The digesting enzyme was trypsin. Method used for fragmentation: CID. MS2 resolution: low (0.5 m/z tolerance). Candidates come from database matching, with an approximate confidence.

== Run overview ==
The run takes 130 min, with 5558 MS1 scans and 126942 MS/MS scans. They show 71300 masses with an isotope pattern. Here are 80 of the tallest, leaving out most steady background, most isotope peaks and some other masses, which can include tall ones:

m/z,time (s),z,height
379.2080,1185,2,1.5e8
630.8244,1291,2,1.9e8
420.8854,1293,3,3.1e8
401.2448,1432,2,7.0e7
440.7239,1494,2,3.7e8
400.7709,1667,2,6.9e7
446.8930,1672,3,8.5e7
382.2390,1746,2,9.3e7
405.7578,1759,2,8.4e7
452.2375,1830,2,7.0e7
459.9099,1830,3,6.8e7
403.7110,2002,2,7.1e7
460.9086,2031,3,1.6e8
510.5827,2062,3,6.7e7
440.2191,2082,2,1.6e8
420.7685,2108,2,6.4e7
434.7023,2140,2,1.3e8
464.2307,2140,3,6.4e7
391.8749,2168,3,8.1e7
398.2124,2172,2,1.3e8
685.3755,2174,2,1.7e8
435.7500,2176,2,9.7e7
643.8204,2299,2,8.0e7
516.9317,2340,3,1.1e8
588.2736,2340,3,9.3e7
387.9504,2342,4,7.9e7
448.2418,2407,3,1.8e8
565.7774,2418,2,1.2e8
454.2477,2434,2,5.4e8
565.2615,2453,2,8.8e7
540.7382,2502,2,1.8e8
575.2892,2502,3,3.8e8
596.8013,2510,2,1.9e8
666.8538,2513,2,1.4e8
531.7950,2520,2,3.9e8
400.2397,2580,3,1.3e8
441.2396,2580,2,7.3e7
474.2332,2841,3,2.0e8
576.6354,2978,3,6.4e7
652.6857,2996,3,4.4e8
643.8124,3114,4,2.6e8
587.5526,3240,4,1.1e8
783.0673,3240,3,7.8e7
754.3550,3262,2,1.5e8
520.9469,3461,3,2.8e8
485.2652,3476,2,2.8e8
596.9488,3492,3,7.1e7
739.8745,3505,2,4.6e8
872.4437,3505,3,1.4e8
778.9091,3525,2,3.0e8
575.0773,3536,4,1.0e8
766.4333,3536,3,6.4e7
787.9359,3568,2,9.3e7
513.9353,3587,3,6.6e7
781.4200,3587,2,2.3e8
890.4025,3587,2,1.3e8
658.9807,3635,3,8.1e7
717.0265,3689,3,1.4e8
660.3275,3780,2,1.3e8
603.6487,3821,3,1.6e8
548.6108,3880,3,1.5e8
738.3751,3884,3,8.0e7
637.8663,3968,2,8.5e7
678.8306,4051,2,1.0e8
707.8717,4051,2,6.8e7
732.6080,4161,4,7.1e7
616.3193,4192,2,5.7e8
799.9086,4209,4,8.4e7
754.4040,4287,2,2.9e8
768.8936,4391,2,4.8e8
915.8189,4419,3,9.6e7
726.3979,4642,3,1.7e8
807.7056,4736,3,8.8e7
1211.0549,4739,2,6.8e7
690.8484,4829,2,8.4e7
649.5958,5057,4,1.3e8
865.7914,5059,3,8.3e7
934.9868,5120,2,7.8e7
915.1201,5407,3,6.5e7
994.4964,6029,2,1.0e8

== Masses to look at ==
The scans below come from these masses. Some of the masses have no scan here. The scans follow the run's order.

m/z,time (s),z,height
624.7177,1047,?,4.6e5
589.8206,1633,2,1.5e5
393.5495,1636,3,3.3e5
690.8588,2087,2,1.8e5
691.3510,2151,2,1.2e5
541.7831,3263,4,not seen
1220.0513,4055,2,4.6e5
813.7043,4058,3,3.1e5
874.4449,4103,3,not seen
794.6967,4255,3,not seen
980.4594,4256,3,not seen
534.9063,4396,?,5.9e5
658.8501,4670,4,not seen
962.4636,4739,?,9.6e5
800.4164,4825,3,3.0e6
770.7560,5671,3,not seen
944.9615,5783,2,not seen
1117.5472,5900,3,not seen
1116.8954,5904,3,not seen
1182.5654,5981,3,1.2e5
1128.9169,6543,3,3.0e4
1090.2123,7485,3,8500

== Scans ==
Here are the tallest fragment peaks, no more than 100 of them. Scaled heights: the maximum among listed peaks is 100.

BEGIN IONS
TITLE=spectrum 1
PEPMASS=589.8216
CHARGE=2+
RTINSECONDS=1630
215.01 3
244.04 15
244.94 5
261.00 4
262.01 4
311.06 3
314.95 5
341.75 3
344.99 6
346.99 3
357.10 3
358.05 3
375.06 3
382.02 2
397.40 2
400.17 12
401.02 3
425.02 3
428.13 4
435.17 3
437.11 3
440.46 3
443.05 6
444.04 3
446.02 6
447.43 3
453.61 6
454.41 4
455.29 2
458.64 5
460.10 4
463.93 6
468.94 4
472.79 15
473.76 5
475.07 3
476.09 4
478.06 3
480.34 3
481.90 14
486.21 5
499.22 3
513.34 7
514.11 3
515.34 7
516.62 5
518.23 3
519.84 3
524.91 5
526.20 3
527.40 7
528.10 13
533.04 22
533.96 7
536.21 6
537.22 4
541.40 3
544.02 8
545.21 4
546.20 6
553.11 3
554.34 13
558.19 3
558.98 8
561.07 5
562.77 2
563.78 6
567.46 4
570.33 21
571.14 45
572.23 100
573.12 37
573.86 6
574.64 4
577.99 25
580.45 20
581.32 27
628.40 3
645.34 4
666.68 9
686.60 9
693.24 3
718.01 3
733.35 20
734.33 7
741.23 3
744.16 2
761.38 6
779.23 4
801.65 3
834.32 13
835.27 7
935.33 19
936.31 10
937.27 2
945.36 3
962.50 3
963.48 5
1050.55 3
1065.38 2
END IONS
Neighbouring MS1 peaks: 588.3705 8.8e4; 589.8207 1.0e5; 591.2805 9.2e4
Leading candidate: ICQTYGLRPK (firm)
Annotated peaks: 570.33 -> y5, 733.35 -> y6, 935.33 -> b8, 244.04 -> y2, 472.79 -> y8-18^2, 481.90 -> y8^2, 834.32 -> y7, 400.17 -> y3, 936.31 -> b8 iso1, 734.33 -> y6 iso1, 513.34 -> y4, 835.27 -> y7 iso1, 761.38 -> b7-18, 344.99 -> b3, 779.23 -> b7, 428.13 -> b4-18, 401.02 -> y3 iso1, 962.50 -> y8, 1065.38 -> y9

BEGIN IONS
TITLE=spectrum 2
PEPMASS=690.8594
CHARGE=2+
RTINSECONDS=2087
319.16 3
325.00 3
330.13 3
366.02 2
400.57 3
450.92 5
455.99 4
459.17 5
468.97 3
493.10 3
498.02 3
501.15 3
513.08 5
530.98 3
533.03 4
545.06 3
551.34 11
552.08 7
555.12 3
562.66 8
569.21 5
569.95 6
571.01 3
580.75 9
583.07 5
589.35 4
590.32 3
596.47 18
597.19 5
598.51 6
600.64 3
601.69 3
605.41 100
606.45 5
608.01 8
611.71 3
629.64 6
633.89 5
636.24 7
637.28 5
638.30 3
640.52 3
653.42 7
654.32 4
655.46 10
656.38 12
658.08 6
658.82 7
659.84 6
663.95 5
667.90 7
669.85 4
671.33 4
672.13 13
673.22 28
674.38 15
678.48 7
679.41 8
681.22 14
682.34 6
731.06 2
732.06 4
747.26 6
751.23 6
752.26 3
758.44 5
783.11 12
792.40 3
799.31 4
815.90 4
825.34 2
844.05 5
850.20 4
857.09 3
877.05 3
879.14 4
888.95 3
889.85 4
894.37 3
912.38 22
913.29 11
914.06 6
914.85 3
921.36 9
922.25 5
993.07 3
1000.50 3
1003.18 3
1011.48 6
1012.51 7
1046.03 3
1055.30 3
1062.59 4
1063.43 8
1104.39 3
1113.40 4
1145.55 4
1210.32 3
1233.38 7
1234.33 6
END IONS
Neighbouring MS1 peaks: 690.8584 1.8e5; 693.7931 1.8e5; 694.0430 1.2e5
Leading candidate: GNPTVEVDLHTAK (firm)
Annotated peaks: 605.41 -> y11^2, 912.38 -> y8, 596.47 -> y11-18^2, 913.29 -> y8 iso1, 551.34 -> y5-18, 679.41 -> b7-18, 1011.48 -> y9, 569.21 -> y5, 1062.59 -> b10, 1145.55 -> b11-18, 319.16 -> y3

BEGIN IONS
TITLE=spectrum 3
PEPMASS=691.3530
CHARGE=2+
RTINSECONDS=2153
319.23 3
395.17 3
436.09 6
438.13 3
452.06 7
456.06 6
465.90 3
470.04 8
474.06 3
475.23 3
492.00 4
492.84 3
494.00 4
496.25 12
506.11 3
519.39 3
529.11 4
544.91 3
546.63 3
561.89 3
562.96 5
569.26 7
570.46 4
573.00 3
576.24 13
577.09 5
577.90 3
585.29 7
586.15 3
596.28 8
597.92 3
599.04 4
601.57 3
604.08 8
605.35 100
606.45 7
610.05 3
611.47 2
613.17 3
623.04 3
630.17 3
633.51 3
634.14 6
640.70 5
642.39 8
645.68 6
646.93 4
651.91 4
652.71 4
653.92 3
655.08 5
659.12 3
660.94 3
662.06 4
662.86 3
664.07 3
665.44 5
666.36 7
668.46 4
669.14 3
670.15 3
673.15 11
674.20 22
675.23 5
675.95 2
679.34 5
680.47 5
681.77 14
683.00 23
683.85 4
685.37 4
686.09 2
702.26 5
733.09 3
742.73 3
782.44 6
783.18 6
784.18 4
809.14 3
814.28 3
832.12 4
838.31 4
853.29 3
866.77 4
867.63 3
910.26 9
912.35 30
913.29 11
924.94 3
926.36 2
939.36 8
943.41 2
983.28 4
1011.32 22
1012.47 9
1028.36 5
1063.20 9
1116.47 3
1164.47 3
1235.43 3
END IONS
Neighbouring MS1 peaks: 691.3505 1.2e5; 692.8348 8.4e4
Against scan 2, the neutral mass is about 0.99 Da heavier. The peaks in common include scan 2's y5, y8, y9 and y11^2.
Leading candidate: GN(deam)PTVEVDLHTAK (firm)
Annotated peaks: 605.35 -> y11^2, 912.35 -> y8, 683.00 -> precursor-17^2, 1011.32 -> y9, 913.29 -> y8 iso1, 1063.20 -> b10, 1012.47 -> y9 iso1, 596.28 -> y11-18^2, 470.04 -> b5, 452.06 -> b5-18, 569.26 -> y5, 456.06 -> y4, 599.04 -> b6, 1164.47 -> b11, 438.13 -> y4-18, 1235.43 -> b12, 926.36 -> b9

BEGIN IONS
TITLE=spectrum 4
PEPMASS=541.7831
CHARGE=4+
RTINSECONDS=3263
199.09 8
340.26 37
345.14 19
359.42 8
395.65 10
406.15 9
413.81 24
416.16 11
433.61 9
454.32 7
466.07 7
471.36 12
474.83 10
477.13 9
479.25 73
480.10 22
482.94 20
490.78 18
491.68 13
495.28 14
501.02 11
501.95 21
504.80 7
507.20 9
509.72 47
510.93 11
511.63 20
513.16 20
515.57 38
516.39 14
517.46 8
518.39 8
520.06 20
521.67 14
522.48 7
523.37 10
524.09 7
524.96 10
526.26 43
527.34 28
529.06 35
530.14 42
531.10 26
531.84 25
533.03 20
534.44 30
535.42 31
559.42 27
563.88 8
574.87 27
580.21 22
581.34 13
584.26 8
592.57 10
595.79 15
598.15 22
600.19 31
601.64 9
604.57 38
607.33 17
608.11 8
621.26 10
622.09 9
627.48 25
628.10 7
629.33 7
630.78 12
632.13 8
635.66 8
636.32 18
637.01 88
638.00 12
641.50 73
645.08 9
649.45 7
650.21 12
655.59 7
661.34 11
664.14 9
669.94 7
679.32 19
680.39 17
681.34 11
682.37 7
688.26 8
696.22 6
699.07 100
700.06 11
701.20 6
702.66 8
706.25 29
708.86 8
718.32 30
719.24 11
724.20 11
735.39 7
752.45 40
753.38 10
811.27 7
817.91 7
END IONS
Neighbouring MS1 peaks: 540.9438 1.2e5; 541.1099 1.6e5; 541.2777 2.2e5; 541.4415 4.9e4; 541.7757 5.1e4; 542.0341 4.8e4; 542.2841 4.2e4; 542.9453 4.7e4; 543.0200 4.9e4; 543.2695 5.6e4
Leading candidate: GGLHTVAVMNVGAPAAGMNAAVR (firm)
Annotated peaks: 479.25 -> y10^2, 530.14 -> y5, 752.45 -> b17^2, 604.57 -> b13^2, 718.32 -> y7, 345.14 -> y3, 636.32 -> b7, 416.16 -> y4, 719.24 -> y7 iso1, 661.34 -> y6, 735.39 -> b8, 466.07 -> b5, 817.91 -> b18^2

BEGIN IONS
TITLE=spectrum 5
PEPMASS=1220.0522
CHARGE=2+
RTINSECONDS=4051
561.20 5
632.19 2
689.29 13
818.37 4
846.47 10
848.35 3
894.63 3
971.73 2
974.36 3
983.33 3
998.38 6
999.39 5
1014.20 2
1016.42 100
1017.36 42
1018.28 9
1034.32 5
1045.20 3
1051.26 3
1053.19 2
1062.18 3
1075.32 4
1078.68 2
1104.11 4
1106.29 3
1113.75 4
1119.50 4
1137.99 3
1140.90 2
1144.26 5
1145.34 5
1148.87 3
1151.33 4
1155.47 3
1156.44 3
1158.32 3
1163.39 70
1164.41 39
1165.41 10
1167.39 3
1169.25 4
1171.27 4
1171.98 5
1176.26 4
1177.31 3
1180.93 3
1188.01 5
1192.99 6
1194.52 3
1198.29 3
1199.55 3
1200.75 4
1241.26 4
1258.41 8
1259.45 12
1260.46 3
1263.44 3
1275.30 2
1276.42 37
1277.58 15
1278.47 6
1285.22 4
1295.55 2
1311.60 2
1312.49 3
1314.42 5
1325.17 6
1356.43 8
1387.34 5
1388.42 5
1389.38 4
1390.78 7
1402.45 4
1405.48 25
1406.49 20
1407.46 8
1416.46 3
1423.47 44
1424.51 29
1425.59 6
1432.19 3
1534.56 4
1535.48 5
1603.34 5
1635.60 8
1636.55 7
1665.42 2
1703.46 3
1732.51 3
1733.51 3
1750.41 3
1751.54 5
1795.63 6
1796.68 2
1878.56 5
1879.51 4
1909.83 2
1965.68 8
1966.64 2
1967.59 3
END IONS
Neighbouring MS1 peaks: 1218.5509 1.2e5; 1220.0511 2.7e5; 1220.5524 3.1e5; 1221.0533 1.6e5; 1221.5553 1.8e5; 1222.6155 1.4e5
Leading candidate: VDSDNLC(cam)TEEIFPTEGAGTDLR (firm)
Annotated peaks: 1016.42 -> y10, 1163.39 -> y11 or b10, 1423.47 -> b12, 1017.36 -> y10 iso1, 1276.42 -> y12 or b11, 1424.51 -> b12 iso1, 1405.48 -> y13 or b12-18, 689.29 -> y7, 1259.45 -> b11-17 or y12-17, 1258.41 -> b11-18 or y12-18, 1635.60 -> y15, 1636.55 -> y15 iso1, 1795.63 -> y16, 998.38 -> y10-18, 561.20 -> y5, 1878.56 -> b17, 1034.32 -> b9, 1534.56 -> y14, 1879.51 -> b17 iso1, 1732.51 -> b15-18, 1796.68 -> y16 iso1, 632.19 -> y6

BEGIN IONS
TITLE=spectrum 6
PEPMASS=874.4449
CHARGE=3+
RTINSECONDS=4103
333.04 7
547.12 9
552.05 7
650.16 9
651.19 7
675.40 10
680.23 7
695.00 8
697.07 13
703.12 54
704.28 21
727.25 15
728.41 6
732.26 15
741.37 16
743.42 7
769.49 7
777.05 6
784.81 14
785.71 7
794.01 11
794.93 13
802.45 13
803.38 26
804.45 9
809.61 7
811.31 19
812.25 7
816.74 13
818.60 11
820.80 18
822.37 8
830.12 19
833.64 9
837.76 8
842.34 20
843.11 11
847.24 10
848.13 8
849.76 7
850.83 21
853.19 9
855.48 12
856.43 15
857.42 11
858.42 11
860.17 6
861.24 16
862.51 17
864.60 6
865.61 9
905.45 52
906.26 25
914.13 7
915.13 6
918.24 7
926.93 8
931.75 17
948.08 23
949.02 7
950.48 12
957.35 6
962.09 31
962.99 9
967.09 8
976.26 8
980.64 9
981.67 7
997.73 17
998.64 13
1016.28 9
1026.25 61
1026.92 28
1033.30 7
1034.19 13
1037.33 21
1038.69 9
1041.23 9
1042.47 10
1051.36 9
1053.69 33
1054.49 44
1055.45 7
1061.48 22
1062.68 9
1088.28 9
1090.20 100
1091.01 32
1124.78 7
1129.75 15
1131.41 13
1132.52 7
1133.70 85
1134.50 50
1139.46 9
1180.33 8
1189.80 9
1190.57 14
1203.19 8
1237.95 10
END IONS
Leading candidate: LGALSGAGALGLASYGAHGAQFPDAYGK picked at isotope +1 (good)
Annotated peaks: 1090.20 -> y23^2, 1133.70 -> y24^2, 1026.25 -> y21^2, 905.45 -> y18^2, 1053.69 -> y10, 962.09 -> y19^2, 1061.48 -> y22^2, 997.73 -> y20^2, 741.37 -> y14^2, 784.81 -> y15^2 or b18^2, 1190.57 -> y11, 1237.95 -> b27^2, 650.16 -> y6

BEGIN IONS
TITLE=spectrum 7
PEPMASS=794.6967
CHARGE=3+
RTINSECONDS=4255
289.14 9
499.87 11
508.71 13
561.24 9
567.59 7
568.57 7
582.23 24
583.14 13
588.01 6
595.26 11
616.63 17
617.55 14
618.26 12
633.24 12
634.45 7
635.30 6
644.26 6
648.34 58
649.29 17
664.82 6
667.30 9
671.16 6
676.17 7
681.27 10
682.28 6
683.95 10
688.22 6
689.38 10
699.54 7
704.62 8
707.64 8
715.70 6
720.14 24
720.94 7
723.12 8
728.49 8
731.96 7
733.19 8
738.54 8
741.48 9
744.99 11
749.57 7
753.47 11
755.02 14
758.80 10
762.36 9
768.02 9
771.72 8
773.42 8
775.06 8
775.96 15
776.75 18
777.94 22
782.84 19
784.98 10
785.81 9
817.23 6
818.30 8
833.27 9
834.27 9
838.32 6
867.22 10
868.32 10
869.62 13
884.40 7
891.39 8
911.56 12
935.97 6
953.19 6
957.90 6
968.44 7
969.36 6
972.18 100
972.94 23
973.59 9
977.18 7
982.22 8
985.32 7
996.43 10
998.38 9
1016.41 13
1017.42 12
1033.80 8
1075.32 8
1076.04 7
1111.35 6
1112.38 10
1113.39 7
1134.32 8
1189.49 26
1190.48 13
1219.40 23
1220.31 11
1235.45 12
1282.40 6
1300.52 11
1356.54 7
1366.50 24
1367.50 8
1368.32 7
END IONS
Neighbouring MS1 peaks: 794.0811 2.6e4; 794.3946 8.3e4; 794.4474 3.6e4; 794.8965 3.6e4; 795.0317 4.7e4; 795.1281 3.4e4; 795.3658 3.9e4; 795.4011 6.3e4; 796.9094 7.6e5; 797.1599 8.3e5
Against scan 5, the neutral mass is about 57.02 Da lighter. The peaks in common include scan 5's y5, y7 and y10. Shifted by that mass: that scan's b9 to 977.18, b12 to 1366.50.
Leading candidate: VDSDNLCTEEIFPTEGAGTDLR (good)
Annotated peaks: 1366.50 -> b12, 582.23 -> y11^2, 1219.40 -> b11, 782.84 -> b14^2, 508.71 -> y10^2, 1016.41 -> y10, 911.56 -> b17^2, 1220.31 -> b11 iso1, 683.95 -> b12^2, 689.38 -> y7, 768.02 -> y14^2, 998.38 -> y10-18, 561.24 -> y5, 1367.50 -> b12 iso1, 977.18 -> b9, 644.26 -> b6

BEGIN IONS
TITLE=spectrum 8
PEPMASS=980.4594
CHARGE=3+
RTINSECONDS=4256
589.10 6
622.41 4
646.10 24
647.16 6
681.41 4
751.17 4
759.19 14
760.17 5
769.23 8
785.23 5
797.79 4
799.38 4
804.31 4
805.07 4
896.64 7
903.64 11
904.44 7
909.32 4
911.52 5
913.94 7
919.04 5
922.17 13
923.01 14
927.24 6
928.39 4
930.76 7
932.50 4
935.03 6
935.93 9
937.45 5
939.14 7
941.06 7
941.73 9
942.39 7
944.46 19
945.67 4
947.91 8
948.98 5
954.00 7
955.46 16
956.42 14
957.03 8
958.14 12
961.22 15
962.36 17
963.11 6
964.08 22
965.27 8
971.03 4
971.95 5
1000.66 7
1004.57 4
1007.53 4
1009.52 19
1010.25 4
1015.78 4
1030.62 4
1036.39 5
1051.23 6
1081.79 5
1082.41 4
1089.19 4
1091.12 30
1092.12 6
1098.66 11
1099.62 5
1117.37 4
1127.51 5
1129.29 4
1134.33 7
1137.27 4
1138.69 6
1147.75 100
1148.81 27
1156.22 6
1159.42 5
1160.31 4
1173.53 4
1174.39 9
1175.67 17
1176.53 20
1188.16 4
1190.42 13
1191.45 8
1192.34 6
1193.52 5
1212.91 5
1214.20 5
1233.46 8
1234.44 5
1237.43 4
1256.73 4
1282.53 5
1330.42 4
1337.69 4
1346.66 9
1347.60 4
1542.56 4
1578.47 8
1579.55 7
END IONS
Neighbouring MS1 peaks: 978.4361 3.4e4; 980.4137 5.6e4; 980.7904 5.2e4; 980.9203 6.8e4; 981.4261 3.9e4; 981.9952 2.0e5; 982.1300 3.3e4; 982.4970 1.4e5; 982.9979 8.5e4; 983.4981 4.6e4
Leading candidate: no confident match

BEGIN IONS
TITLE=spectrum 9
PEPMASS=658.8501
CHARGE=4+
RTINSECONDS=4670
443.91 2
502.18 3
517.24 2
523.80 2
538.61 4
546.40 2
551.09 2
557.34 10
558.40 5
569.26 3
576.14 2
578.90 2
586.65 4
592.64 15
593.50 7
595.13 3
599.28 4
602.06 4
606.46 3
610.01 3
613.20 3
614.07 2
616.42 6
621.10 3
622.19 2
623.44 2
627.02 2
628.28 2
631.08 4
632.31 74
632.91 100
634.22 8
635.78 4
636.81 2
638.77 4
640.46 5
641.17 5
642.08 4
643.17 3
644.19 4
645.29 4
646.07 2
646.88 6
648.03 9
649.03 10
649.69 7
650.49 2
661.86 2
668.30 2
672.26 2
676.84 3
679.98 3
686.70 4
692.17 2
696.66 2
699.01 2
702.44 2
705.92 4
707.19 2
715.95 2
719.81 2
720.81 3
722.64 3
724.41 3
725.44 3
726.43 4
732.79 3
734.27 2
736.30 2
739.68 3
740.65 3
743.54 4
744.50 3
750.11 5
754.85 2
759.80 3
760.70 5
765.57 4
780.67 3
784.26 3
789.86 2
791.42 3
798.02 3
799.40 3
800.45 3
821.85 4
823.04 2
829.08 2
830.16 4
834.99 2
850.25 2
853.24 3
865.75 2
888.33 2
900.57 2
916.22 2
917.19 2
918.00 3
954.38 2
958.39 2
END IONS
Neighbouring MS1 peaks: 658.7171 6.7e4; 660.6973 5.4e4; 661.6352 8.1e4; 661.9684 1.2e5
Leading candidate: SKEEAFDAICQLIAGKEPANIGVTK (fair)
Annotated peaks: 592.64 -> y12^2, 557.34 -> y11^2, 649.03 -> y13^2, 648.03 -> y19^3, 702.44 -> y7

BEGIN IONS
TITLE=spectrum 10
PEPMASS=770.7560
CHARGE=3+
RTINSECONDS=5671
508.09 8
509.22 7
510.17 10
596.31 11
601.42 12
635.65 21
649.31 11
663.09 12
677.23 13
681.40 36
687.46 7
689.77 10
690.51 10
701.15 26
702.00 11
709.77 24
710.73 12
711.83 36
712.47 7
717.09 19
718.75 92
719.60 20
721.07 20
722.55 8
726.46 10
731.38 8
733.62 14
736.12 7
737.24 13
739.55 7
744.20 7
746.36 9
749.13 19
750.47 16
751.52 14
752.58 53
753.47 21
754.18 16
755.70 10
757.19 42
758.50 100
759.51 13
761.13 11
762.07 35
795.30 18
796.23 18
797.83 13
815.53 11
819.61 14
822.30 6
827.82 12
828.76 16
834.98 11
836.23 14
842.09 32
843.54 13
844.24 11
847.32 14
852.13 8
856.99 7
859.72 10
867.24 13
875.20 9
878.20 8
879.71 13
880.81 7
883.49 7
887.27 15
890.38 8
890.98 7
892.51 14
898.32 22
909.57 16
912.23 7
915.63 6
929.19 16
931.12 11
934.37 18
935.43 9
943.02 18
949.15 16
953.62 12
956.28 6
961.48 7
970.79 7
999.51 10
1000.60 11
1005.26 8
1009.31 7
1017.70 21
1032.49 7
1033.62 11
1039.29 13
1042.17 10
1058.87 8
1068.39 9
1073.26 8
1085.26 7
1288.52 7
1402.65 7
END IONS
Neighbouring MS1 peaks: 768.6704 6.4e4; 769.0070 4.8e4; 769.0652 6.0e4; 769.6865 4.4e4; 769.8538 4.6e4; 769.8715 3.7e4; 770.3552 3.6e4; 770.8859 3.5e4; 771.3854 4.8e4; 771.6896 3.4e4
Leading candidate: DILATLGHPLVTGLLDQFETR picked at isotope +1 (tentative) / IFGYPVGIIGNNGVLFSESAKK (speculative)
Annotated peaks for the leading candidate: 842.09 -> y15^2, 1017.70 -> b19^2, 795.30 -> y6, 949.15 -> y17^2, 879.71 -> b17^2, 815.53 -> b16^2, 1068.39 -> b20^2, 687.46 -> y12-18^2

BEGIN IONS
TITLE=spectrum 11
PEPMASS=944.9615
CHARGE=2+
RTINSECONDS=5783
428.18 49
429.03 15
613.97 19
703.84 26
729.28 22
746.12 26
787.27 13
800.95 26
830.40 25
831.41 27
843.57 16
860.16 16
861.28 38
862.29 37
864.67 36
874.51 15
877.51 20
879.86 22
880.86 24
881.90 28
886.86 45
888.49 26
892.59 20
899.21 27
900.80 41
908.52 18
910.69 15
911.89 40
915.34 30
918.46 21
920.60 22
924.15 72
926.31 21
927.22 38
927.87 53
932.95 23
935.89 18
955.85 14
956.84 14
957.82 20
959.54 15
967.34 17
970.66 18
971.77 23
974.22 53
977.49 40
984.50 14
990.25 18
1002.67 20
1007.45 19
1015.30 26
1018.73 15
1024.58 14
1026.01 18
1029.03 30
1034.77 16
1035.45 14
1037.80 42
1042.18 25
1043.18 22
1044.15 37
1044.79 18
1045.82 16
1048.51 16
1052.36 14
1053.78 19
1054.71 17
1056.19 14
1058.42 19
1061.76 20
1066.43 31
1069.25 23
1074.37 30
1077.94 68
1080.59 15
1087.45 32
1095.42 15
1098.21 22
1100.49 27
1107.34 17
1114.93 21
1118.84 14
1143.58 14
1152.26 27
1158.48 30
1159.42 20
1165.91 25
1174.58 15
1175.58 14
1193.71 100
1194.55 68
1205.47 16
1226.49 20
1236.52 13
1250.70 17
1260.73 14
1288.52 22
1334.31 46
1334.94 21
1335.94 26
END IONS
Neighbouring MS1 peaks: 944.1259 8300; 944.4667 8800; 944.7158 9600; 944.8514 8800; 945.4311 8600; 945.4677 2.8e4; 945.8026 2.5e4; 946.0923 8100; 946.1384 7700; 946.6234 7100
Leading candidate: not identified

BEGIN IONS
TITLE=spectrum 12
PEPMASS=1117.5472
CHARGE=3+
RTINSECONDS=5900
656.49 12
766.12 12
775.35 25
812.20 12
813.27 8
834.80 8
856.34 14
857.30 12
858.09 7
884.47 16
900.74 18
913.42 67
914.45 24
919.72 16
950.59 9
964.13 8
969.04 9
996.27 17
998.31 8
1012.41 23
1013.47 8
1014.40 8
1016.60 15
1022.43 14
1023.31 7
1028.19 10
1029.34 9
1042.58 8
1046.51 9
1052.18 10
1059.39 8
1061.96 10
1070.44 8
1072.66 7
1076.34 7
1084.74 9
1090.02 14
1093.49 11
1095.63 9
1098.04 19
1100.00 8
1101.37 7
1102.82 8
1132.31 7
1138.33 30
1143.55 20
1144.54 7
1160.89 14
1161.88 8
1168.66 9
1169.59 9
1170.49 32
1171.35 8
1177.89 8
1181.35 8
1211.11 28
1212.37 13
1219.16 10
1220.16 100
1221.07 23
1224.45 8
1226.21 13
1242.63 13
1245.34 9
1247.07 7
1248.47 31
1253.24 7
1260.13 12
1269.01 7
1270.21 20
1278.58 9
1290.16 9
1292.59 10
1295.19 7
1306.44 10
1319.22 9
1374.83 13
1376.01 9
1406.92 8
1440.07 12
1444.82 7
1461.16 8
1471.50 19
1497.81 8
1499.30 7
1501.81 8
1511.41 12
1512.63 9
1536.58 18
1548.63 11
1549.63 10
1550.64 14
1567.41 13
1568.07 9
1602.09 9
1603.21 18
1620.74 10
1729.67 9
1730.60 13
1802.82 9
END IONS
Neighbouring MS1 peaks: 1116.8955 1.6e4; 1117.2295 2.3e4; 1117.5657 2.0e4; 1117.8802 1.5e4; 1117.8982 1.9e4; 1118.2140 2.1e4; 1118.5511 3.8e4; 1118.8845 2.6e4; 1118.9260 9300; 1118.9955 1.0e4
Leading candidate: SSQPEALVSLTNNAVAFAPLQ(deam)TLTDEEIMMK picked at isotope +1 (speculative) / SSQ(deam)PEALVSLTNNAVAFAPLQ(deam)TLTDEEIMMK (speculative) / SSQPEALVSLTN(deam)NAVAFAPLQ(deam)TLTDEEIMMK (speculative) / SSQPEALVSLTNN(deam)AVAFAPLQ(deam)TLTDEEIMMK (speculative)
Annotated peaks for the leading candidate: 1012.41 -> b10, 1471.50 -> b28^2, 996.27 -> y8 or y18-18^2, 884.47 -> y15^2, 1226.21 -> y22^2, 1620.74 -> y14, 1319.22 -> y24^2, 1095.63 -> b11-18, 1013.47 -> b10 iso1, 1070.44 -> b21^2, 1177.89 -> b23^2

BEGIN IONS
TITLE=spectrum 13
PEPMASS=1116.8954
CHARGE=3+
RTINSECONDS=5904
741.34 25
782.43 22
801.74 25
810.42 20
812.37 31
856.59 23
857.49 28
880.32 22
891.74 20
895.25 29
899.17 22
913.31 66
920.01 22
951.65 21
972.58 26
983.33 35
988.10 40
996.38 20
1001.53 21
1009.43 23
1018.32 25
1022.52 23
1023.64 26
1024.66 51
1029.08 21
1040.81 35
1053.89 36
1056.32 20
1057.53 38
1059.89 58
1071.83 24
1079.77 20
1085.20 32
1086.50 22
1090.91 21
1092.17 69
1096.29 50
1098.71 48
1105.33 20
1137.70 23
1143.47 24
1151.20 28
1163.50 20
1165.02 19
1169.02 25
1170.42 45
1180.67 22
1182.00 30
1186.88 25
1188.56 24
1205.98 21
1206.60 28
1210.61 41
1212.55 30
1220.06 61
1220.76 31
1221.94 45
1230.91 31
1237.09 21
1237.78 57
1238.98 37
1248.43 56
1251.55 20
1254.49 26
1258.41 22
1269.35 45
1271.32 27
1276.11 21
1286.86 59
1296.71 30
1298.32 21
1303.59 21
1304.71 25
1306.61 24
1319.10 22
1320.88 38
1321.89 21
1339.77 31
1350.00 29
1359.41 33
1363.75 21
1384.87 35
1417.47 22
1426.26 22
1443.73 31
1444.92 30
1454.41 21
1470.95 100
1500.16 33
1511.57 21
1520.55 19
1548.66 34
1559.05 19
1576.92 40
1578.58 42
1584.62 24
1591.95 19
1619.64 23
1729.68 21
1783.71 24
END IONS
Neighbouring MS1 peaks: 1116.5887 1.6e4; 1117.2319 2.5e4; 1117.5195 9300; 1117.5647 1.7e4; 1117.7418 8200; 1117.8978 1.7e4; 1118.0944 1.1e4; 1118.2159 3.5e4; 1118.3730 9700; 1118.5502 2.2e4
Leading candidate: SSQPEALVSLTNNAVAFAPLQTLTDEEIMMK (good)
Annotated peaks: 1470.95 -> b28^2, 1269.35 -> y23^2, 1210.61 -> y10, 1548.66 -> y13, 812.37 -> b8, 1350.00 -> b26^2, 895.25 -> y7, 1169.02 -> y21^2, 1619.64 -> y14, 856.59 -> b17-18^2, 1511.57 -> b15, 996.38 -> y8, 810.42 -> y14^2

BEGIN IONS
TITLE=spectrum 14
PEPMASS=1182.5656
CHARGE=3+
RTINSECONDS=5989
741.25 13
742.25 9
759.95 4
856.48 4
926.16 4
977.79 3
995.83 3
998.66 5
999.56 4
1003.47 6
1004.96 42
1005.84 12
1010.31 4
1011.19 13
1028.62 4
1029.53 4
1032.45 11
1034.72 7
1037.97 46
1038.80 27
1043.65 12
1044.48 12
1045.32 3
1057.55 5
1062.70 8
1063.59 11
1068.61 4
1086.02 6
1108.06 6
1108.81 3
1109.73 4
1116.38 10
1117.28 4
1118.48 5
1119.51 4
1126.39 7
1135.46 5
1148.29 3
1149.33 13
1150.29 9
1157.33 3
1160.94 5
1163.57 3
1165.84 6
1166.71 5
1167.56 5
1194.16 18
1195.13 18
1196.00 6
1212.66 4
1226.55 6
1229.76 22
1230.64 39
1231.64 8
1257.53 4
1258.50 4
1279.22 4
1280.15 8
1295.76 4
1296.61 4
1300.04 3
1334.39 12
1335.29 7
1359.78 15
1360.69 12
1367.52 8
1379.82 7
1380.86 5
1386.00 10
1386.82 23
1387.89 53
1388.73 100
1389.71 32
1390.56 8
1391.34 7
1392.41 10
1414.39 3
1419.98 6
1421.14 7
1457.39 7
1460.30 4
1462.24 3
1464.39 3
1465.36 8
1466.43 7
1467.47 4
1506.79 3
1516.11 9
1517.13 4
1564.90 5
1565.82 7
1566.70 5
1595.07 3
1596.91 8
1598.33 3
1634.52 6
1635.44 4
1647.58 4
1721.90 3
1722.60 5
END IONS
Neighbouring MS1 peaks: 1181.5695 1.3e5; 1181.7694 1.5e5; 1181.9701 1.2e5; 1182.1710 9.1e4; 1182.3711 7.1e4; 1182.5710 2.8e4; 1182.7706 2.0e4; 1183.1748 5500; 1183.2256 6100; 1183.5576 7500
Leading candidate: unassigned

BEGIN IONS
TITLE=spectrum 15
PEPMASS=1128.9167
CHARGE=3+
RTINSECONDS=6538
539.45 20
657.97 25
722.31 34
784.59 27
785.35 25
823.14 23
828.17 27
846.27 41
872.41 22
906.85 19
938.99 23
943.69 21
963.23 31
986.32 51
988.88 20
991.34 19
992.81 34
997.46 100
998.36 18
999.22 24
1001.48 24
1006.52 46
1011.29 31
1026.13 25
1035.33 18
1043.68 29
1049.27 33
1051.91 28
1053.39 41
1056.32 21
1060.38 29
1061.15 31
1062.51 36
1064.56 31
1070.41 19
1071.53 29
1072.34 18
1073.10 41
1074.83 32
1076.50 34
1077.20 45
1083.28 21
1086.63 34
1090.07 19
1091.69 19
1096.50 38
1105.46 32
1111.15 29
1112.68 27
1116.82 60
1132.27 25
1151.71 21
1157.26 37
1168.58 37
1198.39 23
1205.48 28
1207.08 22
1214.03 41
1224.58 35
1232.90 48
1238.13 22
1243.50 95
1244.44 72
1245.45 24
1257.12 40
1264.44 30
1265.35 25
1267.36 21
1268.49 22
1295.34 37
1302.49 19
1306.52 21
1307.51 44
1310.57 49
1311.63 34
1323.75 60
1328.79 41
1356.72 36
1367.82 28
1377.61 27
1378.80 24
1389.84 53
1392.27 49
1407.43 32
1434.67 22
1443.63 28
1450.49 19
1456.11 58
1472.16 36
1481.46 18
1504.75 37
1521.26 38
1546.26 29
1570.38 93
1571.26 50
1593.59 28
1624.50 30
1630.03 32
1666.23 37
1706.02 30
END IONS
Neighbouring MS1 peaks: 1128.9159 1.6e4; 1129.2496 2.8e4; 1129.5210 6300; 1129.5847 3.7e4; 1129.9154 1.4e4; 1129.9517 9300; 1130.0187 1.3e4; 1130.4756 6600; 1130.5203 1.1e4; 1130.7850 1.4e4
Leading candidate: TYITTALGGICGIIGSAYSVSLNPADSTLEAVAR (good)
Annotated peaks: 1243.50 -> y12, 1570.38 -> b32^2, 1244.44 -> y12 iso1, 846.27 -> y8, 1521.26 -> b31^2, 1504.75 -> y31^2, 1356.72 -> y13, 1630.03 -> y16, 1061.15 -> y21^2, 1071.53 -> b22^2, 1443.63 -> y14, 1367.82 -> y28^2, 1377.61 -> b14, 1378.80 -> b14 iso1, 1434.67 -> b15, 1151.71 -> b12

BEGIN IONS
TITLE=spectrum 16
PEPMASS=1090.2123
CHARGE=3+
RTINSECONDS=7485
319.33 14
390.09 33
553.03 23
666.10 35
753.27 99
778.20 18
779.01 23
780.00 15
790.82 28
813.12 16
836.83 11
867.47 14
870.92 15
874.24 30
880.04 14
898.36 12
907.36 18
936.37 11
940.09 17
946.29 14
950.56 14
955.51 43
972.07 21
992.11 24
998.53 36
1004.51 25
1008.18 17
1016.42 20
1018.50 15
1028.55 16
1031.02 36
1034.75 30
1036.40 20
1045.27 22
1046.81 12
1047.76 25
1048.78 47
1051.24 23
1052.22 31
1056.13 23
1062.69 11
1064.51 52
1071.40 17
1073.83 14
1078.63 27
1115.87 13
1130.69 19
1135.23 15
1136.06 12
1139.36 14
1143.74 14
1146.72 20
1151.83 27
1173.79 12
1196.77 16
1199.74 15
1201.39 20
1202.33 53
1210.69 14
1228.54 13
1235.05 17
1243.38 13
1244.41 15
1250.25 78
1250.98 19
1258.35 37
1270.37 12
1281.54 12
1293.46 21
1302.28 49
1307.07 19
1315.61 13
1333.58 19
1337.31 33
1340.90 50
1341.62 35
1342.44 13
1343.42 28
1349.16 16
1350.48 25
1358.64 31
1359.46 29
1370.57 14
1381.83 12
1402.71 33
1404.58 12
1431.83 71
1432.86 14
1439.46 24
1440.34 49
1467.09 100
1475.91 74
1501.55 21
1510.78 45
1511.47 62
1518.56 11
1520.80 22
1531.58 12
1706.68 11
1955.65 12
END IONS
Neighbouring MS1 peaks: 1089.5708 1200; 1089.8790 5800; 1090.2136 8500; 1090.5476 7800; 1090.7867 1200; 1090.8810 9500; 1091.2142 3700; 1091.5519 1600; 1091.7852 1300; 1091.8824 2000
Leading candidate: MTQ(deam)IM(ox)FETFNVPAMYVAIQAVLSLYASGR (tentative) / M(ox)TQ(deam)IMFETFNVPAMYVAIQAVLSLYASGR (tentative)
Annotated peaks for the leading candidate: 753.27 -> y7, 1475.91 -> b26^2, 1202.33 -> b21^2, 1440.34 -> b25^2, 1302.28 -> b23^2, 955.51 -> y18^2, 1258.35 -> b22^2, 666.10 -> y6, 390.09 -> y4, 1358.64 -> b24^2, 1439.46 -> b12-17, 553.03 -> y5, 1036.40 -> y10, 1250.98 -> y23^2, 907.36 -> y17^2, 1018.50 -> y10-18, 319.33 -> y3, 1243.38 -> b10-17, 898.36 -> b7, 1518.56 -> y27^2

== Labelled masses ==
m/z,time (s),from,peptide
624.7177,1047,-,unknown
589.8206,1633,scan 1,ICQTYGLRPK
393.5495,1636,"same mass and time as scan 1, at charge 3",ICQTYGLRPK
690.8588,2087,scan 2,GNPTVEVDLHTAK
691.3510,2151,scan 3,GN(deam)PTVEVDLHTAK
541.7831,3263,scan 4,GGLHTVAVMNVGAPAAGMNAAVR
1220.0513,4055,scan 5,VDSDNLC(cam)TEEIFPTEGAGTDLR
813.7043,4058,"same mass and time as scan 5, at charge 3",VDSDNLC(cam)TEEIFPTEGAGTDLR
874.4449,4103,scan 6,LGALSGAGALGLASYGAHGAQFPDAYGK picked at isotope +1
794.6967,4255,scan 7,VDSDNLCTEEIFPTEGAGTDLR
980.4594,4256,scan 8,unknown
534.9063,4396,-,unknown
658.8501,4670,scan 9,SKEEAFDAICQLIAGKEPANIGVTK (uncertain)
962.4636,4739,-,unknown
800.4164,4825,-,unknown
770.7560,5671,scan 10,DILATLGHPLVTGLLDQFETR picked at isotope +1 (only a guess)
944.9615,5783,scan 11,unknown
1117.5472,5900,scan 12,SSQPEALVSLTNNAVAFAPLQ(deam)TLTDEEIMMK picked at isotope +1 (only a guess)
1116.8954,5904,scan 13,SSQPEALVSLTNNAVAFAPLQTLTDEEIMMK
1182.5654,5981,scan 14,unknown
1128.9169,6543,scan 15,TYITTALGGICGIIGSAYSVSLNPADSTLEAVAR
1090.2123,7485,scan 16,MTQ(deam)IM(ox)FETFNVPAMYVAIQAVLSLYASGR (site uncertain)